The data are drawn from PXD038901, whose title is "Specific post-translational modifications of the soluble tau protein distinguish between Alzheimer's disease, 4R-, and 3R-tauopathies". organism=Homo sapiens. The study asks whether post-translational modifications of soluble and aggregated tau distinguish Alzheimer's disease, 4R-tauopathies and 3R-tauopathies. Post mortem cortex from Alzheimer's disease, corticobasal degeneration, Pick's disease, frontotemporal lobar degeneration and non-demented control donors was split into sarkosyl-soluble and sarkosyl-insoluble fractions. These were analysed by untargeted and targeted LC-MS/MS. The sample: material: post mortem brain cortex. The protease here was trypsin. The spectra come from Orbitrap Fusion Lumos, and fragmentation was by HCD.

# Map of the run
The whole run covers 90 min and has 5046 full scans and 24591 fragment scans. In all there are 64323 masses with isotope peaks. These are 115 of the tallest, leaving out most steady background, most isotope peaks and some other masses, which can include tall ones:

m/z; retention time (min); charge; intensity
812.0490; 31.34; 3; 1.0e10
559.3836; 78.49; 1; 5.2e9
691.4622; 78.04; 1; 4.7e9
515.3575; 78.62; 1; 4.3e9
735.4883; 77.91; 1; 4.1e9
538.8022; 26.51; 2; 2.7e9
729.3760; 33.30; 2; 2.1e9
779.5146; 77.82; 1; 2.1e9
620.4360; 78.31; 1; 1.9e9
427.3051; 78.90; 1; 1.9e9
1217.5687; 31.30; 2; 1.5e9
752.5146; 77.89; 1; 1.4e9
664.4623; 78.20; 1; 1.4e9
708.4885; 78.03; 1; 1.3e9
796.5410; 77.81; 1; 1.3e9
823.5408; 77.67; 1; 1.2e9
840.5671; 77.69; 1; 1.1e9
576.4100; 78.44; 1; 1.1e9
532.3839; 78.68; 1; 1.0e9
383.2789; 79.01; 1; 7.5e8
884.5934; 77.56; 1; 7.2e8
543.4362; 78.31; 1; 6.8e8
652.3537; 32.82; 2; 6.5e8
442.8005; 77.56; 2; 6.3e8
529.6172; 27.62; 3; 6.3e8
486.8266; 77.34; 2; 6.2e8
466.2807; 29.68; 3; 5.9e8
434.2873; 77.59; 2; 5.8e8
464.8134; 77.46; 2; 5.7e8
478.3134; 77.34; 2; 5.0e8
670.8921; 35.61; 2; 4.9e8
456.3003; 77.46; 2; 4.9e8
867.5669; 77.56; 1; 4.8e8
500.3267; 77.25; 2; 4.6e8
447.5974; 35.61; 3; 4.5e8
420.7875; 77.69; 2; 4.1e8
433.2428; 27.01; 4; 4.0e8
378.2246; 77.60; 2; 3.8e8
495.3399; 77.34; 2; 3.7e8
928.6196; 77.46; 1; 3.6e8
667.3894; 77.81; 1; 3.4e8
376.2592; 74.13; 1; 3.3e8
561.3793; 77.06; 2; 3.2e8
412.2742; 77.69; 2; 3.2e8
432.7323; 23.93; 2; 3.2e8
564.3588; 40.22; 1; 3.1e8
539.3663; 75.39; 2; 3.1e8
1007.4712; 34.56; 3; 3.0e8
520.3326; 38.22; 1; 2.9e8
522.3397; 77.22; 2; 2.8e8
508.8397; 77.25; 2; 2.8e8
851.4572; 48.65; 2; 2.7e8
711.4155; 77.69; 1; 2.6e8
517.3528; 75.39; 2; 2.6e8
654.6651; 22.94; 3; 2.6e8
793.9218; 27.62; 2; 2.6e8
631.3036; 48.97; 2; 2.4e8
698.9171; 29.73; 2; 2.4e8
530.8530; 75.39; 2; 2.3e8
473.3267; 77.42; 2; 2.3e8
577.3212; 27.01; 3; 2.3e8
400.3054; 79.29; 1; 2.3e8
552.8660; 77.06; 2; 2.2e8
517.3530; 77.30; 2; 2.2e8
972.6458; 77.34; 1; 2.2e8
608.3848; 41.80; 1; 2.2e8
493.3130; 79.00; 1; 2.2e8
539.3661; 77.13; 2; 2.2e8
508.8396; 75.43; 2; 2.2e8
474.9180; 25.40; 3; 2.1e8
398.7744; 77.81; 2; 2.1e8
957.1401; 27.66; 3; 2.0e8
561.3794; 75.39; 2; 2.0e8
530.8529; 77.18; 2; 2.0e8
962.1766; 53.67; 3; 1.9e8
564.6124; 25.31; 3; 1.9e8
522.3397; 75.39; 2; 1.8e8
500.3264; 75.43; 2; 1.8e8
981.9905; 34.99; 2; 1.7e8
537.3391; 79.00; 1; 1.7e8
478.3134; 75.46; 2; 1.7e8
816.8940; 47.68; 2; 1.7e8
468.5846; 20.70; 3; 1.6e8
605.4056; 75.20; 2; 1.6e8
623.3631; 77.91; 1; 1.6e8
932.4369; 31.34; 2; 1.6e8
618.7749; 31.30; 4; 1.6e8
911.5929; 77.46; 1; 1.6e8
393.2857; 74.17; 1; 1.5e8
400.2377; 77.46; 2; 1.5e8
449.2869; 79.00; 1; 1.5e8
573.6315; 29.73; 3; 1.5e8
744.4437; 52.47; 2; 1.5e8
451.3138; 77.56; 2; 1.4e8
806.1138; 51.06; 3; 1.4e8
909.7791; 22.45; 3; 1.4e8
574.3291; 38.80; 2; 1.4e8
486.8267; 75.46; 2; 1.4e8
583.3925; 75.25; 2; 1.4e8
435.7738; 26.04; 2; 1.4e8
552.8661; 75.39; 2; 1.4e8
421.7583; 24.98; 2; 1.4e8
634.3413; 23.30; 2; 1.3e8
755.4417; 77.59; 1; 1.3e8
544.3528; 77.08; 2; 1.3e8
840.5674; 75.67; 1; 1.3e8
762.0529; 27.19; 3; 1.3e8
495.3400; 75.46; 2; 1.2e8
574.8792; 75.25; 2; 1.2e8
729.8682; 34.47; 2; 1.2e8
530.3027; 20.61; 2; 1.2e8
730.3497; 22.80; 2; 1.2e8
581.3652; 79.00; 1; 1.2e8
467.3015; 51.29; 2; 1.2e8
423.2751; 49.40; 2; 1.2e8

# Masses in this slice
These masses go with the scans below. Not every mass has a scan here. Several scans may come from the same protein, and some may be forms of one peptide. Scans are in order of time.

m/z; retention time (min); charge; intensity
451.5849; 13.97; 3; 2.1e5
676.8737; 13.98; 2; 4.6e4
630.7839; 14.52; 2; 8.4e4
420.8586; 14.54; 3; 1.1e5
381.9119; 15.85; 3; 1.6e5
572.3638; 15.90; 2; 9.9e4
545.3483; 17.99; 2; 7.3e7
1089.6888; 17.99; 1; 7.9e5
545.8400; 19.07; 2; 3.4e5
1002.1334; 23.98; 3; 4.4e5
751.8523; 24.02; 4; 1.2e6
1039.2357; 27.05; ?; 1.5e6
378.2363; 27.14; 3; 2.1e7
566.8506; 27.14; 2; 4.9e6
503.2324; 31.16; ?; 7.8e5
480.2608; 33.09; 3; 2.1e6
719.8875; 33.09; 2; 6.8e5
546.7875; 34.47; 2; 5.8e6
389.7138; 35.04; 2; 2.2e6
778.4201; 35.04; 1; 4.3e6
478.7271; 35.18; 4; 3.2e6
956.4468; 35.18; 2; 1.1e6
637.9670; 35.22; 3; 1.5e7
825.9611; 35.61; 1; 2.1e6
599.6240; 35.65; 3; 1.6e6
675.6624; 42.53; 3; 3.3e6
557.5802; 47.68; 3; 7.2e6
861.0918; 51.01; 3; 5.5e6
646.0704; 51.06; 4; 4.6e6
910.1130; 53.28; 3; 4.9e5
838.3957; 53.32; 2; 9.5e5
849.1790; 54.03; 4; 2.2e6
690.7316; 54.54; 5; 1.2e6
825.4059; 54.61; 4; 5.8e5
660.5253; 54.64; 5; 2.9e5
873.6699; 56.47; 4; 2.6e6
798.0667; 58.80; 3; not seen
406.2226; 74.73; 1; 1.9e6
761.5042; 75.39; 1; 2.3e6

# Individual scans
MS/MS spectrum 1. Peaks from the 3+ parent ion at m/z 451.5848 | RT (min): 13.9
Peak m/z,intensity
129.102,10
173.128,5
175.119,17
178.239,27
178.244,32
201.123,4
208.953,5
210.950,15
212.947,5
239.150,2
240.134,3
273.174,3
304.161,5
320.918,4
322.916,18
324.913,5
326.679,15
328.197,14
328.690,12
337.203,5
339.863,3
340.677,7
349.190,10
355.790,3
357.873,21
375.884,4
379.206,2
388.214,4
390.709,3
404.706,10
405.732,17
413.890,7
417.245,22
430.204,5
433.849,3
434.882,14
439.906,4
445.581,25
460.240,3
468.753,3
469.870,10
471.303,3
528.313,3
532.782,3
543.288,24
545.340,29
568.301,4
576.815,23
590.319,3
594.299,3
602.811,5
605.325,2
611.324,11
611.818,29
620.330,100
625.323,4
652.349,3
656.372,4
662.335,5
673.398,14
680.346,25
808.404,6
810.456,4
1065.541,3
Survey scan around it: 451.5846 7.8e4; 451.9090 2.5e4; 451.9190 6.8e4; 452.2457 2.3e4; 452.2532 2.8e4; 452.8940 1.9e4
Fragment annotation: [(175.119, "y1"), (304.161, "y2"), (417.245, "y3"), (545.340, "y4"), (273.174, "y4 2+"), (673.398, "y5"), (337.203, "y5 2+"), (810.456, "y6"), (405.732, "y6 2+"), (576.815, "y9 2+"), (620.330, "y10 2+"), (413.890, "y10 3+"), (201.123, "b2"), (543.288, "b5"), (680.346, "b6"), (340.677, "b6 2+"), (808.404, "b7"), (404.706, "b7 2+"), (468.753, "b8 2+"), (528.313, "y4-NH3"), (656.372, "y5-NH3"), (328.197, "y5-H2O 2+"), (328.690, "y5-NH3 2+"), (532.782, "y8-NH3 2+"), (568.301, "y9-NH3 2+"), (611.324, "y10-H2O 2+"), (611.818, "y10-NH3 2+"), (662.335, "b6-H2O"), (460.240, "b8-NH3 2+"), (173.128, "a2"), (652.349, "a6"), (445.581, "p-H2O 3+"), (430.204, "SARD internal")]
Call: LSARDHQKLER
Probability correct: 0.99

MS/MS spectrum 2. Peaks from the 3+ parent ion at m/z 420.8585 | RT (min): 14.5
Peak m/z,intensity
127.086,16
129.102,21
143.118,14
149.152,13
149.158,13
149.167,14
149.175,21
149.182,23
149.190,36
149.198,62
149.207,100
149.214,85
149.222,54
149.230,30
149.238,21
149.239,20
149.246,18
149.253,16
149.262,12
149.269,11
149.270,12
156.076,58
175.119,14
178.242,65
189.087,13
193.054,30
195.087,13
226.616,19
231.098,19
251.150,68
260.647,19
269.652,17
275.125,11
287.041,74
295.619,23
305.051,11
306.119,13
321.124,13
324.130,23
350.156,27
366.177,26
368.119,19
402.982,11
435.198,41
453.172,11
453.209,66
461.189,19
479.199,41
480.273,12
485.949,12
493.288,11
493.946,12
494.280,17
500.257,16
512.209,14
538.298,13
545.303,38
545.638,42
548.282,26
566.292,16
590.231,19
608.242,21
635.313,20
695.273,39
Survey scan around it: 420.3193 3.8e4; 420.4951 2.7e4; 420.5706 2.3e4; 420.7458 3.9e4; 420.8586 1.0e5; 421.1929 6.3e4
Fragment annotation: [(156.076, "y1"), (350.156, "y3"), (479.199, "y4"), (608.242, "y5"), (695.273, "y6"), (251.150, "b2"), (366.177, "b3"), (453.209, "b4"), (566.292, "b5"), (275.125, "y2-H2O"), (461.189, "y4-H2O"), (231.098, "y4-H2O 2+"), (590.231, "y5-H2O"), (295.619, "y5-H2O 2+"), (435.198, "b4-H2O"), (548.282, "b5-H2O"), (635.313, "b6-H2O"), (538.298, "a5"), (306.119, "EGH-H2O internal"), (324.130, "EGH internal"), (453.172, "EEGH internal")]
Call: LHDSISEEGHH
Probability correct: 0.99

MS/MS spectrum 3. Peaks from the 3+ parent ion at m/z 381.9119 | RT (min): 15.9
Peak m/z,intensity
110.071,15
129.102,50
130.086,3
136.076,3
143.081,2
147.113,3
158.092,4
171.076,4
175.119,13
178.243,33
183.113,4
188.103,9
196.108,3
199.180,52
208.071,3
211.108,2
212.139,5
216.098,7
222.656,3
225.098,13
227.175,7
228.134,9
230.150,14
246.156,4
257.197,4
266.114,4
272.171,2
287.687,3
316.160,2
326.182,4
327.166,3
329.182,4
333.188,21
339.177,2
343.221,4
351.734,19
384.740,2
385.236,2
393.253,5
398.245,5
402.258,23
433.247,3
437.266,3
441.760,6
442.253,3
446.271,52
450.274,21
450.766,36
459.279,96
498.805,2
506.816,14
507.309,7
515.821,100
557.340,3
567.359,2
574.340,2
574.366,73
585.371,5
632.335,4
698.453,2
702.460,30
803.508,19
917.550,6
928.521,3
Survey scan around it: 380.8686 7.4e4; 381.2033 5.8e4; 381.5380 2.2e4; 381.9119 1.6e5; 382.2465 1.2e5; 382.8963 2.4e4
Fragment annotation: [(175.119, "y1"), (246.156, "y2"), (333.188, "y3"), (446.271, "y4"), (574.366, "y5"), (287.687, "y5 2+"), (702.460, "y6"), (351.734, "y6 2+"), (803.508, "y7"), (402.258, "y7 2+"), (917.550, "y8"), (459.279, "y8 2+"), (515.821, "y9 2+"), (227.175, "b2"), (698.453, "b6"), (158.092, "y1-NH3"), (316.160, "y3-NH3"), (557.340, "y5-NH3"), (343.221, "y6-NH3 2+"), (393.253, "y7-H2O 2+"), (450.274, "y8-H2O 2+"), (450.766, "y8-NH3 2+"), (506.816, "y9-H2O 2+"), (507.309, "y9-NH3 2+"), (199.180, "a2"), (188.103, "NT-CO internal"), (212.139, "TK-H2O internal"), (216.098, "NT internal"), (228.134, "IN internal"), (230.150, "TK internal"), (257.197, "KK internal"), (329.182, "INT internal")]
Call: IINTKKLSAR
Probability correct: 0.99

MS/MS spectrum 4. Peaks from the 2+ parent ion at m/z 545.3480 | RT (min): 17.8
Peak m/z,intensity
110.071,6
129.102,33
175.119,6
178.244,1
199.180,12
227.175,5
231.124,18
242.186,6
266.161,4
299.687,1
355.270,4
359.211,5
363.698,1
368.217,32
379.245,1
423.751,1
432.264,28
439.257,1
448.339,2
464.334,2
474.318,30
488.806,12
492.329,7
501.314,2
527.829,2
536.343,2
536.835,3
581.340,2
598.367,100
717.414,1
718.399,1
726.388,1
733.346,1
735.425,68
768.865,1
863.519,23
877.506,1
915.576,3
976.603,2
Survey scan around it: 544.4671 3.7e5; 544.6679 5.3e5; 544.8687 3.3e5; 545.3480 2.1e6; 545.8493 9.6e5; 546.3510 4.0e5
Fragment annotation: [(175.119, "y1"), (501.314, "y4"), (598.367, "y5"), (299.687, "y5 2+"), (735.425, "y6"), (368.217, "y6 2+"), (863.519, "y7"), (432.264, "y7 2+"), (976.603, "y8"), (488.806, "y8 2+"), (227.175, "b2"), (355.270, "b3"), (492.329, "b4"), (915.576, "b8"), (581.340, "y5-NH3"), (718.399, "y6-NH3"), (423.751, "y7-NH3 2+"), (474.318, "b4-H2O"), (199.180, "a2"), (464.334, "a4"), (536.343, "p-H2O 2+"), (536.835, "p-NH3 2+"), (242.186, "LK internal"), (266.161, "KH internal"), (379.245, "LKH internal"), (110.071, "imm. H")]
Call: LLKHPNIVR
Probability correct: 0.99

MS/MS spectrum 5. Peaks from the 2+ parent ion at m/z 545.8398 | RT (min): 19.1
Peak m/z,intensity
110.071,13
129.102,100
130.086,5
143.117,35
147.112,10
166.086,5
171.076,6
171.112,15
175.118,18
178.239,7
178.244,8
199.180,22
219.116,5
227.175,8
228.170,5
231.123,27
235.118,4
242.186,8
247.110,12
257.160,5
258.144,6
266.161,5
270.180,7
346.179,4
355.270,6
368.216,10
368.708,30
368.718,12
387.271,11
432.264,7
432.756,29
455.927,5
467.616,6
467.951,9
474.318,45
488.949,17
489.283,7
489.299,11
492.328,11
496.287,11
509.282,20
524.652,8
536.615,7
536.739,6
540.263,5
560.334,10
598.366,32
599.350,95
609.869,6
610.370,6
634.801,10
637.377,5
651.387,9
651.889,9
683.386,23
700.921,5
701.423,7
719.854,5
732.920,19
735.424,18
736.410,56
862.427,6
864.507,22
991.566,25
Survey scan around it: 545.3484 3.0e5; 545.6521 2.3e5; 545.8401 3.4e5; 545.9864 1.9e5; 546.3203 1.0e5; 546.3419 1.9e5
Against scan 4, the neutral mass is about 0.98 Da heavier. The peaks in common include that scan's b2, b3, b4 and y1. Shifted by that mass, divided by the ion's charge: scan 4's y5 to 599.350, y6 to 736.410, y6 2+ to 368.708, y7 to 864.507, y7 2+ to 432.756.
Fragment annotation: [(175.118, "y1"), (387.271, "y3"), (599.350, "y5"), (736.410, "y6"), (368.708, "y6 2+"), (864.507, "y7"), (432.756, "y7 2+"), (489.299, "y8 2+"), (227.175, "b2"), (355.270, "b3"), (492.328, "b4"), (257.160, "y2-NH3"), (474.318, "b4-H2O"), (199.180, "a2"), (110.071, "imm. H")]
Call: LLKHPN(+0.98)IVR
Probability correct: 0.95

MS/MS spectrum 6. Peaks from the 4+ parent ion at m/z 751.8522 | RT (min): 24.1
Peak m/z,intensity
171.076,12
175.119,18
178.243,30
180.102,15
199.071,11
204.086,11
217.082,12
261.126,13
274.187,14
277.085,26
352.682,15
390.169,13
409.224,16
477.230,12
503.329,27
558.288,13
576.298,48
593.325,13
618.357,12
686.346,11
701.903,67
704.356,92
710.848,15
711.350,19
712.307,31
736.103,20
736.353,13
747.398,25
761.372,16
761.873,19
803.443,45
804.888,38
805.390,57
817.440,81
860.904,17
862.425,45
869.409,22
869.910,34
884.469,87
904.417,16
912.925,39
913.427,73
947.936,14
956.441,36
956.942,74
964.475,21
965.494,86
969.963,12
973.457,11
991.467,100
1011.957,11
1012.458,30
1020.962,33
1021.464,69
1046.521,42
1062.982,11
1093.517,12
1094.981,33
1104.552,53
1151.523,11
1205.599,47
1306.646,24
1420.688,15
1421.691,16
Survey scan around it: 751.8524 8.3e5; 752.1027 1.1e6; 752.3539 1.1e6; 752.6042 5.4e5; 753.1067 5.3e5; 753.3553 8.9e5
Fragment annotation: [(175.119, "y1"), (274.187, "y2"), (503.329, "y4"), (618.357, "y5"), (747.398, "y6"), (862.425, "y7"), (991.467, "y8"), (1104.552, "y9"), (1205.599, "y10"), (1306.646, "y11"), (1420.688, "y12"), (710.848, "y12 2+"), (761.372, "y13 2+"), (804.888, "y14 2+"), (869.409, "y15 2+"), (912.925, "y16 2+"), (956.441, "y17 2+"), (1020.962, "y18 2+"), (477.230, "b5"), (576.298, "b6"), (704.356, "b7"), (352.682, "b7 2+"), (817.440, "b8"), (409.224, "b8 2+"), (964.475, "b9"), (1093.517, "b10"), (973.457, "y8-H2O"), (860.904, "y15-NH3 2+"), (904.417, "y16-NH3 2+"), (947.936, "y17-NH3 2+"), (1011.957, "y18-H2O 2+"), (1012.458, "y18-NH3 2+"), (558.288, "b6-H2O"), (686.346, "b7-H2O"), (1062.982, "b20-H2O 2+"), (199.071, "ES-H2O internal"), (217.082, "ES internal"), (261.126, "LM(+15.99) internal"), (277.085, "M(+15.99)E internal"), (390.169, "LM(+15.99)E internal"), (711.350, "y12 2+ iso1"), (761.873, "y13 2+ iso1"), (805.390, "y14 2+ iso1"), (869.910, "y15 2+ iso1"), (913.427, "y16 2+ iso1"), (956.942, "y17 2+ iso1"), (1021.464, "y18 2+ iso1"), (1421.691, "y12 iso1")]
Call: KSSSSVQLM(+15.99)ESSESTNTTIEDEDTKVR
Probability correct: 0.99

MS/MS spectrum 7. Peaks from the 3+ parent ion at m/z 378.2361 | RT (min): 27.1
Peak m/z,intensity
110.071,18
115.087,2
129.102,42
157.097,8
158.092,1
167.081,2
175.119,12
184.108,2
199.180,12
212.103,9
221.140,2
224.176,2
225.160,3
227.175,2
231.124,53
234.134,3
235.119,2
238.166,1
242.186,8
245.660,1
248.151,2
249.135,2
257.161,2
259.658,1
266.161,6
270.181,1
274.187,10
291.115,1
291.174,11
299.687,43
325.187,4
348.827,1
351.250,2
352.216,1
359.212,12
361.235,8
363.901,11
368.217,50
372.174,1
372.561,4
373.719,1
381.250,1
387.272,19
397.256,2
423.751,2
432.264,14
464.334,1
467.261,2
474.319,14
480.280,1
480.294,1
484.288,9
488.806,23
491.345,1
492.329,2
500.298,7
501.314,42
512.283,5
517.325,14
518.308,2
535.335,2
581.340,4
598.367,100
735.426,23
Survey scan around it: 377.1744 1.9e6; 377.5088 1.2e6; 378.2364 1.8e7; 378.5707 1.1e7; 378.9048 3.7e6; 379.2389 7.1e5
Relative to scan 4, the neutral mass is about 43.01 Da heavier. Recurring here: that scan's y1, y4, y5, y5 2+, y6, y6 2+, y7 2+ and y8 2+. Moved by the same mass: that scan's b2 to 270.181, b4 to 535.335.
Fragment annotation: [(175.119, "y1"), (274.187, "y2"), (387.272, "y3"), (501.314, "y4"), (598.367, "y5"), (299.687, "y5 2+"), (735.426, "y6"), (368.217, "y6 2+"), (432.264, "y7 2+"), (488.806, "y8 2+"), (157.097, "b1"), (270.181, "b2"), (535.335, "b4"), (373.719, "b6 2+"), (158.092, "y1-NH3"), (257.161, "y2-NH3"), (484.288, "y4-NH3"), (581.340, "y5-NH3"), (291.174, "y5-NH3 2+"), (423.751, "y7-NH3 2+"), (480.294, "y8-NH3 2+"), (381.250, "b3-NH3"), (517.325, "b4-H2O"), (518.308, "b4-NH3"), (259.658, "b4-NH3 2+"), (129.102, "a1"), (242.186, "a2"), (372.561, "p-NH3 3+"), (184.108, "PN-CO internal"), (212.103, "PN internal"), (235.119, "HP internal"), (238.166, "KH-CO internal"), (266.161, "KH internal"), (325.187, "PNI internal"), (110.071, "imm. H")]
Call: (+43.01)-LLKHPNIVR
Probability correct: 0.85

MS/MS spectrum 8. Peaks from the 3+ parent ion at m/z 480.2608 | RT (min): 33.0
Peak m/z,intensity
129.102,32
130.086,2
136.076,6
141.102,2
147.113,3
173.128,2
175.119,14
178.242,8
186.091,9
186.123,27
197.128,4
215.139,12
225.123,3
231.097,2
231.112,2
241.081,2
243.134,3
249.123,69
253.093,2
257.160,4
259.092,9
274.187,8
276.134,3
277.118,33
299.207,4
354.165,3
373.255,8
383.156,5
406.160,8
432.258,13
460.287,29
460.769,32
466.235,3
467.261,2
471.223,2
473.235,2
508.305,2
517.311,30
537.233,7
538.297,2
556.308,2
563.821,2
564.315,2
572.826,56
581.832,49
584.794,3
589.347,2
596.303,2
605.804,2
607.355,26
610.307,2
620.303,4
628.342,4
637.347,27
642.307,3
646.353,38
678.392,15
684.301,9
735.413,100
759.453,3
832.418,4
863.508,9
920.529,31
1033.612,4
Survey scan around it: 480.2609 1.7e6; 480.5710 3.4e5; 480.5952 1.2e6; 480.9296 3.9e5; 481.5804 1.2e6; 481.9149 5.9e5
Fragment annotation: [(175.119, "y1"), (274.187, "y2"), (373.255, "y3"), (460.287, "y4"), (607.355, "y5"), (678.392, "y6"), (735.413, "y7"), (863.508, "y8"), (432.258, "y8 2+"), (920.529, "y9"), (460.769, "y9 2+"), (1033.612, "y10"), (517.311, "y10 2+"), (581.832, "y11 2+"), (646.353, "y12 2+"), (277.118, "b2"), (406.160, "b3"), (832.418, "b8"), (257.160, "y2-NH3"), (589.347, "y5-H2O"), (508.305, "y10-H2O 2+"), (572.826, "y11-H2O 2+"), (637.347, "y12-H2O 2+"), (249.123, "a2"), (186.123, "GK internal"), (215.139, "EL-CO internal"), (225.123, "EL-H2O internal"), (231.097, "EE-CO internal"), (241.081, "EE-H2O internal"), (243.134, "EL internal"), (259.092, "EE internal"), (276.134, "GAF internal"), (299.207, "LGK internal")]
Call: FEELGKGAFSVVR
Probability correct: 0.99

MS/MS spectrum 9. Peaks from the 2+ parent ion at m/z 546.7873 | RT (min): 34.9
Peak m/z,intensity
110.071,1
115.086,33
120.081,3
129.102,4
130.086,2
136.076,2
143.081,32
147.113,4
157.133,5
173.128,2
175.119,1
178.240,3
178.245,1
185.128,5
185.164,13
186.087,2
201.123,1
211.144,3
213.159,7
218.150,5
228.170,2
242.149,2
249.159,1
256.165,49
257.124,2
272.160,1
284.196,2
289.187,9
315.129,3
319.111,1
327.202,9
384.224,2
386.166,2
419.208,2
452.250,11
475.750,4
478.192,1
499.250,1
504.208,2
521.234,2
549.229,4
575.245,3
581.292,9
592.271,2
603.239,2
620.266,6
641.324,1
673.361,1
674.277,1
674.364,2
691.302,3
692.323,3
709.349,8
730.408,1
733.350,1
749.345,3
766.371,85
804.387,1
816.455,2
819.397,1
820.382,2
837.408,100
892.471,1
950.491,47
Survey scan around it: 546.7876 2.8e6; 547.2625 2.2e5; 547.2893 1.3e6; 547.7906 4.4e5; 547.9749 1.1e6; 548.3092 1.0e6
Fragment annotation: [(147.113, "y1"), (218.150, "y2"), (289.187, "y3"), (452.250, "y4"), (581.292, "y5"), (709.349, "y6"), (766.371, "y7"), (837.408, "y8"), (419.208, "y8 2+"), (950.491, "y9"), (475.750, "y9 2+"), (143.081, "b1"), (256.165, "b2"), (327.202, "b3"), (384.224, "b4"), (641.324, "b6"), (804.387, "b7"), (129.102, "y1-H2O"), (130.086, "y1-NH3"), (201.123, "y2-NH3"), (272.160, "y3-NH3"), (692.323, "y6-NH3"), (749.345, "y7-NH3"), (819.397, "y8-H2O"), (820.382, "y8-NH3"), (115.086, "a1"), (228.170, "a2"), (157.133, "LA-CO internal"), (185.128, "LA internal"), (186.087, "GQ internal"), (242.149, "LAG internal"), (257.124, "AGQ internal"), (315.129, "GQE internal"), (386.166, "AGQE internal"), (478.192, "GQEY internal"), (136.076, "imm. Y")]
Call: (+43.01)-VLAGQEYAAK
Probability correct: 0.75

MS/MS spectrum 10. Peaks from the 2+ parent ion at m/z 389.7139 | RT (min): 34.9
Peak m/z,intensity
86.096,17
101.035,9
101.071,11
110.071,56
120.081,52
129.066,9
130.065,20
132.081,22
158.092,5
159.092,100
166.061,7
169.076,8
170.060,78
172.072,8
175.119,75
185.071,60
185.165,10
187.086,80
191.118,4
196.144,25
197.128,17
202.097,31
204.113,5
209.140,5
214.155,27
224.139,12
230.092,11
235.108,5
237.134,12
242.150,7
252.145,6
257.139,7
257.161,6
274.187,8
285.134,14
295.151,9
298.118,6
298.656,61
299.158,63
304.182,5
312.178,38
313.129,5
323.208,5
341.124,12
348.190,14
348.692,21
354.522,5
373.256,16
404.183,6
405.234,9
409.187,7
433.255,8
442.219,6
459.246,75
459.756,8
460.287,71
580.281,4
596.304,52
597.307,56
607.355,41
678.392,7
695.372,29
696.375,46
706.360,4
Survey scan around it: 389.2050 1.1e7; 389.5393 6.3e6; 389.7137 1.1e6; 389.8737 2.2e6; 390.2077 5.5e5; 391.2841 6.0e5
Against scan 8, the neutral mass is about 660.35 Da lighter. The peaks in common include scan 8's y1, y2, y3, y4, y5 and y6. Shifted by that mass: that scan's b8 to 172.072 (b2 here).
Fragment annotation: [(175.119, "y1"), (274.187, "y2"), (373.256, "y3"), (460.287, "y4"), (607.355, "y5"), (304.182, "y5 2+"), (678.392, "y6"), (101.035, "b1"), (172.072, "b2"), (158.092, "y1-NH3"), (257.161, "y2-NH3"), (120.081, "imm. F")]
Call: (+43.01)-GAFSVVR
Probability correct: 0.85

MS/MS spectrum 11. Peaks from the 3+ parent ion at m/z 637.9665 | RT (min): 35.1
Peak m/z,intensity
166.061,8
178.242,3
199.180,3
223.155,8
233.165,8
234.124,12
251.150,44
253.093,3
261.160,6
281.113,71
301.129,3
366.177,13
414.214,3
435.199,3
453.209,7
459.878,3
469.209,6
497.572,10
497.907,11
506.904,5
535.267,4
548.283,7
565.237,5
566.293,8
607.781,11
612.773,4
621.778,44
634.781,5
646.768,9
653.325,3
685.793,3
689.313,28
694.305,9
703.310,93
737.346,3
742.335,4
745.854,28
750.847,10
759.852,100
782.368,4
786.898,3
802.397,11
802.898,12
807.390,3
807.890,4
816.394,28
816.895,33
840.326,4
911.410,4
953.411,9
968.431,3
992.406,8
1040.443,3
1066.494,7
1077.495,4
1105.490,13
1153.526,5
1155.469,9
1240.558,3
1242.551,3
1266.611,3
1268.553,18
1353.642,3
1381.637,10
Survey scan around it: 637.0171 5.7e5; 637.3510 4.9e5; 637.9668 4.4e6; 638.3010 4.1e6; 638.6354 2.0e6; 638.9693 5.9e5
Compared with scan 2, the neutral mass is about 651.32 Da heavier. The peaks in common include scan 2's b2, b3, b4 and b5.
Fragment annotation: [(281.113, "y2"), (251.150, "b2"), (366.177, "b3"), (453.209, "b4"), (566.293, "b5"), (653.325, "b6"), (782.368, "b7"), (911.410, "b8"), (968.431, "b9"), (1105.490, "b10"), (1242.551, "b11"), (621.778, "b11 2+"), (703.310, "b12 2+"), (759.852, "b13 2+"), (816.394, "b14 2+"), (435.199, "b4-H2O"), (548.283, "b5-H2O"), (612.773, "b11-H2O 2+"), (694.305, "b12-H2O 2+"), (750.847, "b13-H2O 2+"), (223.155, "a2"), (1077.495, "a10"), (233.165, "IF-CO internal"), (253.093, "HD internal"), (261.160, "IF internal"), (301.129, "HY internal"), (414.214, "HYL internal"), (816.895, "b14 2+ iso1")]
Call: LHDSISEEGHHYLIFD
Probability correct: 0.99

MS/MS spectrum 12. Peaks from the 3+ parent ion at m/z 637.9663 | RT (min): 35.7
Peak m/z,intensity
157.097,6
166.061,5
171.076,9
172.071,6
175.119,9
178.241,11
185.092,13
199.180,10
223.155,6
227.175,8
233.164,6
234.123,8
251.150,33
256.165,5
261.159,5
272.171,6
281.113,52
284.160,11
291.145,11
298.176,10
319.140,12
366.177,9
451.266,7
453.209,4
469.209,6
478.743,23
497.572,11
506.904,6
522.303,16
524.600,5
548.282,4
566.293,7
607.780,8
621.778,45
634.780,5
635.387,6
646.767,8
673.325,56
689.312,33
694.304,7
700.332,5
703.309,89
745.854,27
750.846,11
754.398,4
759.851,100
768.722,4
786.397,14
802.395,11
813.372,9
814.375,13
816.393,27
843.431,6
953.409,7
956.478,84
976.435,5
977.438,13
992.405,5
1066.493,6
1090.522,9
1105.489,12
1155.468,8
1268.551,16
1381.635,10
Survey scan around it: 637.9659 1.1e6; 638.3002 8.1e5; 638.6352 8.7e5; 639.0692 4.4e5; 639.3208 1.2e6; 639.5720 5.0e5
Same precursor as scan 11. Shared peaks include that scan's b4, b5, b10, b11 2+, b12 2+, b13 2+, b14 2+ and y2.
Fragment annotation: [(281.113, "y2"), (251.150, "b2"), (366.177, "b3"), (453.209, "b4"), (566.293, "b5"), (1105.489, "b10"), (621.778, "b11 2+"), (703.309, "b12 2+"), (759.851, "b13 2+"), (816.393, "b14 2+"), (548.282, "b5-H2O"), (694.304, "b12-H2O 2+"), (750.846, "b13-H2O 2+"), (223.155, "a2"), (199.180, "LI-CO internal"), (227.175, "LI internal"), (233.164, "IF-CO internal"), (261.159, "IF internal")]
Call: LHDSISEEGHHYLIFD
Probability correct: 0.99

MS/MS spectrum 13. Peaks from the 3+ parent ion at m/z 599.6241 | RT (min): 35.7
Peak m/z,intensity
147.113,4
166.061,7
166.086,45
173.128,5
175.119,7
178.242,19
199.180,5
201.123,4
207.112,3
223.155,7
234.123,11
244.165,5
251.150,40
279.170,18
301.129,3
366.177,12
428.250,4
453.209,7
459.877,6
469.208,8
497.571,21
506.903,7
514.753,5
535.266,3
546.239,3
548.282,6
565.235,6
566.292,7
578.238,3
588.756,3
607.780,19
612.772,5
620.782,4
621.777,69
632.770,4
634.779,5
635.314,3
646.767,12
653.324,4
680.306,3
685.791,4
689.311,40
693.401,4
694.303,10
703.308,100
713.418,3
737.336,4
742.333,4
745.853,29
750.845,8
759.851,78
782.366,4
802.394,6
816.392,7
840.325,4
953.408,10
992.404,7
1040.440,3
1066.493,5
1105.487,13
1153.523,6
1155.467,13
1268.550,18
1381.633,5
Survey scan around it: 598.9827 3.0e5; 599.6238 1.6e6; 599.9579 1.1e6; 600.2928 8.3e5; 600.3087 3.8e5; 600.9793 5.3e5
Relative to scan 12, this peptide measures about 115.03 Da lighter. Shared peaks include that scan's b3, b4, b5, b10, b11 2+, b12 2+, b13 2+ and b14 2+. Shifted by that mass: scan 12's y2 to 166.086 (y1 here).
Fragment annotation: [(166.086, "y1"), (279.170, "y2"), (251.150, "b2"), (366.177, "b3"), (453.209, "b4"), (566.292, "b5"), (653.324, "b6"), (782.366, "b7"), (1105.487, "b10"), (621.777, "b11 2+"), (703.308, "b12 2+"), (759.851, "b13 2+"), (816.392, "b14 2+"), (548.282, "b5-H2O"), (635.314, "b6-H2O"), (612.772, "b11-H2O 2+"), (694.303, "b12-H2O 2+"), (750.845, "b13-H2O 2+"), (223.155, "a2"), (173.128, "SI-CO internal"), (201.123, "SI internal"), (301.129, "HY internal")]
Call: LHDSISEEGHHYLIF
Probability correct: 0.99

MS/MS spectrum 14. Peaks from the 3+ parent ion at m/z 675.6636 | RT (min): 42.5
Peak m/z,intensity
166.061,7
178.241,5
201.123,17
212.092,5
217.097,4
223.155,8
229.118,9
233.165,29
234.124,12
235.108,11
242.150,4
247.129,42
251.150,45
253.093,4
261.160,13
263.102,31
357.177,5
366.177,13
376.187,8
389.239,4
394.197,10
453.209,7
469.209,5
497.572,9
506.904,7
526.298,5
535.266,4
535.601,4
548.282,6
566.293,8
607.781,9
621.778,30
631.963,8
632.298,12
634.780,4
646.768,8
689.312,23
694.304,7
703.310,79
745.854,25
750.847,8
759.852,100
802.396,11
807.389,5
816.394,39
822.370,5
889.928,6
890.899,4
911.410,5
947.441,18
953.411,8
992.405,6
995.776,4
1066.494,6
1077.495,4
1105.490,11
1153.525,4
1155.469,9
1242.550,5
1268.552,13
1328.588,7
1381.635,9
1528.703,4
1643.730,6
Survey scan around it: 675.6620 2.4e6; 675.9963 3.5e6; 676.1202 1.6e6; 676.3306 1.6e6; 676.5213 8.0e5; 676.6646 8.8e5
Relative to scan 11, this peptide measures about 113.09 Da heavier. Shared peaks include that scan's b5, b8, b10, b11, b11 2+, b12 2+, b13 2+ and b14 2+. Moved by the same mass: that scan's y2 to 394.197 (y3 here).
Fragment annotation: [(247.129, "y2"), (394.197, "y3"), (251.150, "b2"), (366.177, "b3"), (453.209, "b4"), (566.293, "b5"), (911.410, "b8"), (1105.490, "b10"), (1242.550, "b11"), (621.778, "b11 2+"), (703.310, "b12 2+"), (759.852, "b13 2+"), (816.394, "b14 2+"), (889.928, "b15 2+"), (947.441, "b16 2+"), (229.118, "y2-H2O"), (376.187, "y3-H2O"), (548.282, "b5-H2O"), (694.304, "b12-H2O 2+"), (750.847, "b13-H2O 2+"), (807.389, "b14-H2O 2+"), (223.155, "a2"), (1077.495, "a10"), (201.123, "SI internal"), (233.165, "IF-CO internal"), (235.108, "FD-CO internal"), (253.093, "HD internal"), (261.160, "IF internal"), (263.102, "FD internal")]
Call: LHDSISEEGHHYLIFDL
Probability correct: 0.99

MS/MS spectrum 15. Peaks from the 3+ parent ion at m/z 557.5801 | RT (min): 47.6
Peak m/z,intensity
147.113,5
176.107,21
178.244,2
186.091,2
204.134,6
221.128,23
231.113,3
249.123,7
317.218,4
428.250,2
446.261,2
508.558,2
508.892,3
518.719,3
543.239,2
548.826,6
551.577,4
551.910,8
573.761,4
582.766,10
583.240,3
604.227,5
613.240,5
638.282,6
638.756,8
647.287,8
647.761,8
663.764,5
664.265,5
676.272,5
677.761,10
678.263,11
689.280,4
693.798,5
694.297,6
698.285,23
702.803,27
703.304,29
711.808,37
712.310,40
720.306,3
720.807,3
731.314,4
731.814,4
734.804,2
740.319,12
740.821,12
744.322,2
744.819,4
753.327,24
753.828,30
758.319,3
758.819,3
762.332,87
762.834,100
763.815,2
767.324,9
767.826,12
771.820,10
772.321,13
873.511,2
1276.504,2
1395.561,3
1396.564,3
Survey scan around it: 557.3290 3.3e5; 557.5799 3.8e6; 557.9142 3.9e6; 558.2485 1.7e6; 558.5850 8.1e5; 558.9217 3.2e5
Fragment annotation: no ion series assigned
Call: none found

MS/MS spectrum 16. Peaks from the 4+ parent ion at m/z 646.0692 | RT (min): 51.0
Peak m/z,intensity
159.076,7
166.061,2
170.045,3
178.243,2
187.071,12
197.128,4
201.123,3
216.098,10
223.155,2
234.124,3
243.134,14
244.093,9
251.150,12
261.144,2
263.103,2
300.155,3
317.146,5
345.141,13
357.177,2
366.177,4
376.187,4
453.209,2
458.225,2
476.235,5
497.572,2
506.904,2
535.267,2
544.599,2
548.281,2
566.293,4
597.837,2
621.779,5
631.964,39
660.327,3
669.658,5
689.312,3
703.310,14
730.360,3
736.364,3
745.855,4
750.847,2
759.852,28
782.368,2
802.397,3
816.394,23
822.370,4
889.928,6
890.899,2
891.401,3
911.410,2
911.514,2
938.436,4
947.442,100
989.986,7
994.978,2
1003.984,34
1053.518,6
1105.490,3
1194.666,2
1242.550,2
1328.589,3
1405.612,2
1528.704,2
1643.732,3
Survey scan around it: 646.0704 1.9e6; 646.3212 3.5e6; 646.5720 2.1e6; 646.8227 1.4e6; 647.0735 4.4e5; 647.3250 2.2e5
Compared with scan 14, this peptide measures about 556.28 Da heavier. Recurring here: scan 14's b10, b11, b11 2+, b12 2+, b13 2+, b14 2+, b15 2+ and b16 2+.
Fragment annotation: [(261.144, "y2"), (476.235, "y5"), (251.150, "b2"), (366.177, "b3"), (453.209, "b4"), (566.293, "b5"), (782.368, "b7"), (911.410, "b8"), (1105.490, "b10"), (1242.550, "b11"), (621.779, "b11 2+"), (1405.612, "b12"), (703.310, "b12 2+"), (759.852, "b13 2+"), (506.904, "b13 3+"), (816.394, "b14 2+"), (544.599, "b14 3+"), (889.928, "b15 2+"), (947.442, "b16 2+"), (631.964, "b16 3+"), (1003.984, "b17 2+"), (669.658, "b17 3+"), (1053.518, "b18 2+"), (736.364, "b19 3+"), (243.134, "y2-H2O"), (300.155, "y3-H2O"), (357.177, "y4-H2O"), (458.225, "y5-H2O"), (548.281, "b5-H2O"), (750.847, "b13-H2O 2+"), (938.436, "b16-H2O 2+"), (994.978, "b17-H2O 2+"), (223.155, "a2"), (159.076, "TG internal"), (187.071, "EG internal"), (201.123, "SI internal"), (216.098, "TGG internal"), (244.093, "GGE internal"), (263.103, "FD internal"), (345.141, "TGGE internal"), (376.187, "IFD internal")]
Call: LHDSISEEGHHYLIFDLVTGGEL
Probability correct: 0.99

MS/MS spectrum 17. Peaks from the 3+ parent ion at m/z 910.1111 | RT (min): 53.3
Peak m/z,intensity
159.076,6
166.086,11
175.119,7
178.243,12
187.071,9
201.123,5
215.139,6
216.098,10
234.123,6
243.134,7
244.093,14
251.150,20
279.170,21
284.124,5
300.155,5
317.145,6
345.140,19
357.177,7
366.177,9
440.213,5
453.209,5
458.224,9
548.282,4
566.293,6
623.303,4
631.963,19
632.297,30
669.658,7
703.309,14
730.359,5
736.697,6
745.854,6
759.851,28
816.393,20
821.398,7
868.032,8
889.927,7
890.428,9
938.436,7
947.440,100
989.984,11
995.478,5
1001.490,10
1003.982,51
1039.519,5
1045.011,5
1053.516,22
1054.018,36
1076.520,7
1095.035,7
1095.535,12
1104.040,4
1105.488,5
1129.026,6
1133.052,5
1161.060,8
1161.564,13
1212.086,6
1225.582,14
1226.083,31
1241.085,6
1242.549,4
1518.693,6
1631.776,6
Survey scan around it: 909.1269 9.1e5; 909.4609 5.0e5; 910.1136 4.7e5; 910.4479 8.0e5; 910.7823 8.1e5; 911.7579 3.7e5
Against scan 16, the neutral mass is about 147.06 Da heavier. Shared peaks include that scan's b11, b12 2+, b13 2+, b14 2+, b15 2+, b16 2+, b17 2+ and b18 2+. Shifted by that mass: that scan's y5 to 623.303 (y6 here).
Fragment annotation: [(166.086, "y1"), (279.170, "y2"), (623.303, "y6"), (251.150, "b2"), (366.177, "b3"), (453.209, "b4"), (566.293, "b5"), (1105.488, "b10"), (1242.549, "b11"), (703.309, "b12 2+"), (1518.693, "b13"), (759.851, "b13 2+"), (1631.776, "b14"), (816.393, "b14 2+"), (889.927, "b15 2+"), (947.440, "b16 2+"), (1003.982, "b17 2+"), (1053.516, "b18 2+"), (1104.040, "b19 2+"), (1161.060, "b21 2+"), (1225.582, "b22 2+"), (548.282, "b5-H2O"), (938.436, "b16-H2O 2+"), (1095.035, "b19-H2O 2+"), (159.076, "TG internal"), (187.071, "EG internal"), (201.123, "SI internal"), (215.139, "EL-CO internal"), (216.098, "TGG internal"), (243.134, "EL internal"), (244.093, "GGE internal"), (300.155, "GEL internal"), (345.140, "TGGE internal"), (357.177, "GGEL internal"), (890.428, "b15 2+ iso1"), (1054.018, "b18 2+ iso1"), (1095.535, "b19-H2O 2+ iso1"), (1161.564, "b21 2+ iso1"), (1226.083, "b22 2+ iso1")]
Call: LHDSISEEGHHYLIFDLVTGGELF
Probability correct: 0.99

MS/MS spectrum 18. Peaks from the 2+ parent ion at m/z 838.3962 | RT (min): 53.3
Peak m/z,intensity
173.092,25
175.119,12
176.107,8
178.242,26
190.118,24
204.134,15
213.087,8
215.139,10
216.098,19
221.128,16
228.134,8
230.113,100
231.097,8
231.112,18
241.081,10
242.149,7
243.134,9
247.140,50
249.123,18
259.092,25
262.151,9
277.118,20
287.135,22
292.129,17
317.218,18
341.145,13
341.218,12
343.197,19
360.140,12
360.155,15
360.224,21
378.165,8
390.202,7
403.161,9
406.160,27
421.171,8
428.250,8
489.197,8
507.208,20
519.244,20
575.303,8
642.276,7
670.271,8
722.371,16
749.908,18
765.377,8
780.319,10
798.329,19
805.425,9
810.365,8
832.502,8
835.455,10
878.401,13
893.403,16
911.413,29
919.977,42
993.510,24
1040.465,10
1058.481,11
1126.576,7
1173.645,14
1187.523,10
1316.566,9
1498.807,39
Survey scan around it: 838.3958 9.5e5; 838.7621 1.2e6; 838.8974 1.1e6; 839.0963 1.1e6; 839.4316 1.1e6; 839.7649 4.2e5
Fragment annotation: no ion series assigned
Call: unidentified

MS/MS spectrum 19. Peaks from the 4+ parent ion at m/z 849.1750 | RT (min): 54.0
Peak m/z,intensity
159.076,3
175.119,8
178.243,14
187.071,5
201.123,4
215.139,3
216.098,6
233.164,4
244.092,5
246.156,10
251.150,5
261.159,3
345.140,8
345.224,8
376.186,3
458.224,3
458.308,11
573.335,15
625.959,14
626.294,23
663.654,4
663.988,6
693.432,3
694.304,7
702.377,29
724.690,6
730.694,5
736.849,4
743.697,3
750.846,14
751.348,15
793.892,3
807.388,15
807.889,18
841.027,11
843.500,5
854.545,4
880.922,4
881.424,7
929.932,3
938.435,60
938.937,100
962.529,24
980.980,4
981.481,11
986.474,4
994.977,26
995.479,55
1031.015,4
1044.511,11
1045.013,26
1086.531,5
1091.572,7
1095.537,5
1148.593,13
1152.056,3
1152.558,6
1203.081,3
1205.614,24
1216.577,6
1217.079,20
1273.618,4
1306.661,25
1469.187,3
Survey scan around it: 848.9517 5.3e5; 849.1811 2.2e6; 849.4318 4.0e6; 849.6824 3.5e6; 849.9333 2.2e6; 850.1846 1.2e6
Fragment annotation: [(175.119, "y1"), (246.156, "y2"), (345.224, "y3"), (458.308, "y4"), (573.335, "y5"), (702.377, "y6"), (962.529, "y8"), (1091.572, "y9"), (1148.593, "y10"), (1205.614, "y11"), (1306.661, "y12"), (251.150, "b2"), (694.304, "b12 2+"), (750.846, "b13 2+"), (807.388, "b14 2+"), (880.922, "b15 2+"), (938.435, "b16 2+"), (625.959, "b16 3+"), (994.977, "b17 2+"), (663.654, "b17 3+"), (1044.511, "b18 2+"), (1152.056, "b21 2+"), (1216.577, "b22 2+"), (159.076, "TG internal"), (187.071, "EG internal"), (201.123, "SI internal"), (216.098, "TGG internal"), (233.164, "IF-CO internal"), (244.092, "GGE internal"), (261.159, "IF internal"), (345.140, "TGGE internal"), (376.186, "IFD internal"), (626.294, "b16 3+ iso1"), (663.988, "b17 3+ iso1"), (751.348, "b13 2+ iso1"), (807.889, "b14 2+ iso1"), (881.424, "b15 2+ iso1"), (938.937, "b16 2+ iso1"), (995.479, "b17 2+ iso1"), (1045.013, "b18 2+ iso1"), (1152.558, "b21 2+ iso1")]
Call: LHD(-18.01)SISEEGHHYLIFDLVTGGELFEDIVAR
Probability correct: 0.45
Close rivals: LHDSIS(-18.01)EEGHHYLIFDLVTGGELFEDIVAR (0.15); LHDS(-18.01)ISEEGHHYLIFDLVTGGELFEDIVAR (0.15)
Positional isomers that this scan does not fully resolve.

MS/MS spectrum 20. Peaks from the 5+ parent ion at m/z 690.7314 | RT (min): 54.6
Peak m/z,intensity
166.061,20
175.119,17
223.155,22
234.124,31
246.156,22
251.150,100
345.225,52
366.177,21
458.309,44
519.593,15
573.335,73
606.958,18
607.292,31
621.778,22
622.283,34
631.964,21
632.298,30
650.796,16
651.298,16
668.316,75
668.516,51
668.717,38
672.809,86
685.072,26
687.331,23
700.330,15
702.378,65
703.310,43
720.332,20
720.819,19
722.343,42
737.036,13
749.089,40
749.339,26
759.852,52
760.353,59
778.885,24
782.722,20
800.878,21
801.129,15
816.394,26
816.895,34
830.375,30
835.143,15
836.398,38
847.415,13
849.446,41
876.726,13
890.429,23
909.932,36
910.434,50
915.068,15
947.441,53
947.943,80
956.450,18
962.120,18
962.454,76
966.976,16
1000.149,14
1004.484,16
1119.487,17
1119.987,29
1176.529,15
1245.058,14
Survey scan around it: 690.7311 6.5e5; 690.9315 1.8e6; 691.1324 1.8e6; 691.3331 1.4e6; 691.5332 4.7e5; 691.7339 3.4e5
Compared with scan 17, this peptide measures about 721.31 Da heavier. The peaks in common include scan 17's b2, b3, b12 2+, b13 2+, b14 2+ and b16 2+.
Fragment annotation: [(175.119, "y1"), (246.156, "y2"), (345.225, "y3"), (458.309, "y4"), (573.335, "y5"), (702.378, "y6"), (849.446, "y7"), (622.283, "y11 2+"), (672.809, "y12 2+"), (722.343, "y13 2+"), (778.885, "y14 2+"), (836.398, "y15 2+"), (909.932, "y16 2+"), (962.120, "y25 3+"), (251.150, "b2"), (366.177, "b3"), (621.778, "b11 2+"), (703.310, "b12 2+"), (759.852, "b13 2+"), (816.394, "b14 2+"), (947.441, "b16 2+"), (631.964, "b16 3+"), (223.155, "a2"), (687.331, "p-NH3 5+"), (632.298, "b16 3+ iso1"), (760.353, "b13 2+ iso1"), (816.895, "b14 2+ iso1"), (910.434, "y16 2+ iso1"), (947.943, "b16 2+ iso1")]
Call: LHDSISEEGHHYLIFDLVTGGELFEDIVAR, carrying a calcium ion in place of two protons (+37.947 Da) at an undetermined site
Probability correct: 0.90

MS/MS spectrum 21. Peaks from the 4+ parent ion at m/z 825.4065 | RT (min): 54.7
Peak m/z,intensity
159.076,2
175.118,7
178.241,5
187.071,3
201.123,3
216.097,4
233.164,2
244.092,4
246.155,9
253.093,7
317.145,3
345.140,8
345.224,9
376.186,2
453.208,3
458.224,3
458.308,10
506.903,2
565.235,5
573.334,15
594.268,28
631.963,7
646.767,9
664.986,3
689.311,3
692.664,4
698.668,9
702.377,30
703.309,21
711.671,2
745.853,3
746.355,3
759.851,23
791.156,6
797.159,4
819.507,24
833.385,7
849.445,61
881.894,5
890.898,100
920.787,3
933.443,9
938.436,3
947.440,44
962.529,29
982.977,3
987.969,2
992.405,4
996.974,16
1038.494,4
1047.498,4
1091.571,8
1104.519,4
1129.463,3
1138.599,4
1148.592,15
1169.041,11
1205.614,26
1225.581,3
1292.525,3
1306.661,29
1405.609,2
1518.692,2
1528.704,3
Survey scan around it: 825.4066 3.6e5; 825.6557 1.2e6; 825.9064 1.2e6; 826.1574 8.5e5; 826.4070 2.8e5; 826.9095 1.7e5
Compared with scan 20, the neutral mass is about 151.02 Da lighter. Shared peaks include scan 20's y1, y2, y3, y4, y5, y6 and y7.
Fragment annotation: [(175.118, "y1"), (246.155, "y2"), (345.224, "y3"), (458.308, "y4"), (573.334, "y5"), (702.377, "y6"), (849.445, "y7"), (962.529, "y8"), (1091.571, "y9"), (1148.592, "y10"), (1205.614, "y11"), (1306.661, "y12"), (253.093, "b2"), (453.208, "b4"), (992.405, "b9"), (1129.463, "b10"), (565.235, "b10 2+"), (1292.525, "b11"), (646.767, "b11 2+"), (1405.609, "b12"), (703.309, "b12 2+"), (1518.692, "b13"), (759.851, "b13 2+"), (506.903, "b13 3+"), (833.385, "b14 2+"), (890.898, "b15 2+"), (594.268, "b15 3+"), (947.440, "b16 2+"), (631.963, "b16 3+"), (996.974, "b17 2+"), (664.986, "b17 3+"), (1047.498, "b18 2+"), (698.668, "b18 3+"), (1104.519, "b20 2+"), (1169.041, "b21 2+"), (1225.581, "b22 2+"), (881.894, "b15-H2O 2+"), (938.436, "b16-H2O 2+"), (987.969, "b17-H2O 2+"), (1038.494, "b18-H2O 2+"), (159.076, "TG internal"), (187.071, "EG internal"), (201.123, "SI internal"), (216.097, "TGG internal"), (244.092, "GGE internal"), (345.140, "TGGE internal"), (376.186, "IFD internal")]
Call: HDSISEEGHHYLIFDLVTGGELFEDIVAR
Probability correct: 0.99

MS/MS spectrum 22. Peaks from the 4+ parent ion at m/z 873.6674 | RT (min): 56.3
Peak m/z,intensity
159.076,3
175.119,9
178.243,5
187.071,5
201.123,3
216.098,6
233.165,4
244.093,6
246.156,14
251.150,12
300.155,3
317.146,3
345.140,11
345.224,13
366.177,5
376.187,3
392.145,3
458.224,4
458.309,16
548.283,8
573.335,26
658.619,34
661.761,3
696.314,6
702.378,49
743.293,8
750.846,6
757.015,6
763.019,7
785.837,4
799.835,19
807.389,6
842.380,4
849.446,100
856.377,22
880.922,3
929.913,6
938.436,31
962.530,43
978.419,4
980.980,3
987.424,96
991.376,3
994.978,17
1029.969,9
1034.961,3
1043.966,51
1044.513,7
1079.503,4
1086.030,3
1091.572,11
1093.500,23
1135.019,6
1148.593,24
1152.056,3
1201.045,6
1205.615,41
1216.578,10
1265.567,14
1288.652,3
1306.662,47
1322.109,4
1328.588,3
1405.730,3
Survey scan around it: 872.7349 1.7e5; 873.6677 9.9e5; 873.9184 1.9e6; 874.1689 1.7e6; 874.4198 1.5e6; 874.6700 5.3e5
Against scan 20, this peptide measures about 42.02 Da heavier. Recurring here: scan 20's b3, y1, y2, y3, y4, y5, y6 and y7.
Fragment annotation: [(175.119, "y1"), (246.156, "y2"), (345.224, "y3"), (458.309, "y4"), (573.335, "y5"), (702.378, "y6"), (849.446, "y7"), (962.530, "y8"), (1091.572, "y9"), (1148.593, "y10"), (1205.615, "y11"), (1306.662, "y12"), (1405.730, "y13"), (251.150, "b2"), (366.177, "b3"), (991.376, "b8"), (661.761, "b11 2+"), (743.293, "b12 2+"), (799.835, "b13 2+"), (856.377, "b14 2+"), (929.913, "b15 2+"), (987.424, "b16 2+"), (658.619, "b16 3+"), (1043.966, "b17 2+"), (696.314, "b17 3+"), (1093.500, "b18 2+"), (763.019, "b19 3+"), (1201.045, "b21 2+"), (1265.567, "b22 2+"), (1322.109, "b23 2+"), (1288.652, "y12-H2O"), (548.283, "b5-H3PO4"), (750.846, "b13-H3PO4 2+"), (807.389, "b14-H3PO4 2+"), (880.922, "b15-H3PO4 2+"), (938.436, "b16-H3PO4 2+"), (978.419, "b16-H2O 2+"), (994.978, "b17-H3PO4 2+"), (1034.961, "b17-H2O 2+"), (1044.513, "b18-H3PO4 2+"), (1135.019, "b19-H2O 2+"), (1152.056, "b21-H3PO4 2+"), (1216.578, "b22-H3PO4 2+"), (159.076, "TG internal"), (187.071, "EG internal"), (201.123, "IS internal"), (216.098, "TGG internal"), (244.093, "GGE internal"), (300.155, "GEL internal"), (345.140, "TGGE internal"), (376.187, "IFD internal"), (392.145, "FED internal")]
Call: LHDS(+79.97)ISEEGHHYLIFDLVTGGELFEDIVAR
Probability correct: 0.65
Close rivals: LHDSIS(+79.97)EEGHHYLIFDLVTGGELFEDIVAR (0.30)
Positional isomers that this scan does not fully resolve.

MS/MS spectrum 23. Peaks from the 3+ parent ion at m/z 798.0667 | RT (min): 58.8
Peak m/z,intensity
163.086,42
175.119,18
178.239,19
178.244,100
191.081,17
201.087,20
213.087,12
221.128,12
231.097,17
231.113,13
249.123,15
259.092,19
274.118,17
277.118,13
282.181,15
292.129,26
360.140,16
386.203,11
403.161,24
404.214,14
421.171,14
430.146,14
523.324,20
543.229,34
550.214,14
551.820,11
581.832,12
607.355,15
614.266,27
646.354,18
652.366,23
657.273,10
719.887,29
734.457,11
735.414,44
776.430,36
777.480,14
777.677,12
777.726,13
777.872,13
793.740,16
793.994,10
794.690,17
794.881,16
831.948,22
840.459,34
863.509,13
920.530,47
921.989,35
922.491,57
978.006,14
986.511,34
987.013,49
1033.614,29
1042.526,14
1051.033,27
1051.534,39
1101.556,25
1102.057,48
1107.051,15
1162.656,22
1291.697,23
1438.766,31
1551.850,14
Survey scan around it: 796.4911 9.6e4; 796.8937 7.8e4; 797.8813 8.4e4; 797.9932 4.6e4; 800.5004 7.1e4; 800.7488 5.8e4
Against scan 8, the neutral mass is about 953.42 Da heavier. Shared peaks include that scan's y1, y5, y7, y8, y9, y10, y11 2+ and y12 2+.
Fragment annotation: [(175.119, "y1"), (607.355, "y5"), (735.414, "y7"), (863.509, "y8"), (920.530, "y9"), (1033.614, "y10"), (1162.656, "y11"), (581.832, "y11 2+"), (1291.697, "y12"), (646.354, "y12 2+"), (1438.766, "y13"), (719.887, "y13 2+"), (1551.850, "y14"), (776.430, "y14 2+"), (840.459, "y15 2+"), (921.989, "y16 2+"), (986.511, "y17 2+"), (1051.033, "y18 2+"), (1101.556, "y19 2+"), (191.081, "b1"), (292.129, "b2"), (421.171, "b3"), (550.214, "b4"), (831.948, "y15-NH3 2+"), (978.006, "y17-NH3 2+"), (1042.526, "y18-NH3 2+"), (274.118, "b2-H2O"), (403.161, "b3-H2O"), (163.086, "a1"), (213.087, "TE-H2O internal"), (231.097, "TE internal"), (249.123, "FE-CO internal"), (259.092, "EE internal"), (277.118, "FE internal"), (360.140, "TEE internal"), (922.491, "y16 2+ iso1"), (987.013, "y17 2+ iso1"), (1051.534, "y18 2+ iso1"), (1102.057, "y19 2+ iso1")]
Call: (+43.01)-FTEEYQLFEELGKGAFSVVR
Probability correct: 0.85

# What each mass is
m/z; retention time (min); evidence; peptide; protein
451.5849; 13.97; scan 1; LSARDHQKLER; CAMK2A (or a close relative)
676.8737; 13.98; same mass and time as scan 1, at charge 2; LSARDHQKLER; CAMK2A (or a close relative)
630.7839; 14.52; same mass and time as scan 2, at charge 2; LHDSISEEGHH; CAMK2A
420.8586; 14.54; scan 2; LHDSISEEGHH; CAMK2A
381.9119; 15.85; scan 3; IINTKKLSAR; CAMK2A (or a close relative)
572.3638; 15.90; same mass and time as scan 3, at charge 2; IINTKKLSAR; CAMK2A (or a close relative)
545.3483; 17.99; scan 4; LLKHPNIVR; CAMK2A (or a close relative)
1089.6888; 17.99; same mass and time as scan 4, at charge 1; LLKHPNIVR; CAMK2A (or a close relative)
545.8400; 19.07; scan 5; LLKHPN(+0.98)IVR; CAMK2A (or a close relative)
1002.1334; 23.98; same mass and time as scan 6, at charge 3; KSSSSVQLM(+15.99)ESSESTNTTIEDEDTKVR; a variant or close relative of CAMK2A
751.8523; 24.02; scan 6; KSSSSVQLM(+15.99)ESSESTNTTIEDEDTKVR; a variant or close relative of CAMK2A
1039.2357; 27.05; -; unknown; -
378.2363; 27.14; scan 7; (+43.01)-LLKHPNIVR; CAMK2A (or a close relative)
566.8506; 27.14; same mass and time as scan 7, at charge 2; (+43.01)-LLKHPNIVR; CAMK2A (or a close relative)
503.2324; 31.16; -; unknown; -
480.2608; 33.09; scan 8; FEELGKGAFSVVR; CAMK2A (or a close relative)
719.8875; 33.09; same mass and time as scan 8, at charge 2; FEELGKGAFSVVR; CAMK2A (or a close relative)
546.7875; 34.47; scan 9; (+43.01)-VLAGQEYAAK (uncertain); CAMK2A, if the peptide is right
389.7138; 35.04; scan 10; (+43.01)-GAFSVVR; CAMK2A (or a close relative)
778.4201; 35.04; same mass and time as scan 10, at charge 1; (+43.01)-GAFSVVR; CAMK2A (or a close relative)
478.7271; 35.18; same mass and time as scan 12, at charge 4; LHDSISEEGHHYLIFD; CAMK2A
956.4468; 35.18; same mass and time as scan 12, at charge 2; LHDSISEEGHHYLIFD; CAMK2A
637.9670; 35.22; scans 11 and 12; LHDSISEEGHHYLIFD; CAMK2A
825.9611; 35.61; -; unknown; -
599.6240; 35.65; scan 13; LHDSISEEGHHYLIF; CAMK2A
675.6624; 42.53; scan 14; LHDSISEEGHHYLIFDL; CAMK2A
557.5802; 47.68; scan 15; unknown; -
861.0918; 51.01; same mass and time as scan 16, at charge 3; LHDSISEEGHHYLIFDLVTGGEL; CAMK2A
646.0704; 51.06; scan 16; LHDSISEEGHHYLIFDLVTGGEL; CAMK2A
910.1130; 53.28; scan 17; LHDSISEEGHHYLIFDLVTGGELF; CAMK2A
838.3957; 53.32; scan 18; unknown; -
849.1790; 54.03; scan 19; LHD(-18.01)SISEEGHHYLIFDLVTGGELFEDIVAR (only a guess); CAMK2A, if the peptide is right
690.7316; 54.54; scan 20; LHDSISEEGHHYLIFDLVTGGELFEDIVAR and a calcium ion in place of two protons (+37.947 Da), position not fixed by the fragments; CAMK2A
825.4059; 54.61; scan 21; HDSISEEGHHYLIFDLVTGGELFEDIVAR; CAMK2A
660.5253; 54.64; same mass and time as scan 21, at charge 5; HDSISEEGHHYLIFDLVTGGELFEDIVAR; CAMK2A
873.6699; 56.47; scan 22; LHDS(+79.97)ISEEGHHYLIFDLVTGGELFEDIVAR (site uncertain); CAMK2A
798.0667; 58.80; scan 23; (+43.01)-FTEEYQLFEELGKGAFSVVR; CAMK2A
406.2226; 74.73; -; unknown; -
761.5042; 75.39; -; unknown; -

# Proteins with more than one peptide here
- Scans 1, 2, 3, 4, 5, 6, 7, 8, 10, 11, 12, 13, 14, 16, 17, 20, 21, 22 and 23: 15 peptides of Calcium/calmodulin-dependent protein kinase type II subunit alpha (CAMK2A, Q9UQM7) or of its close relatives. Scans 9 and 19 may belong here too.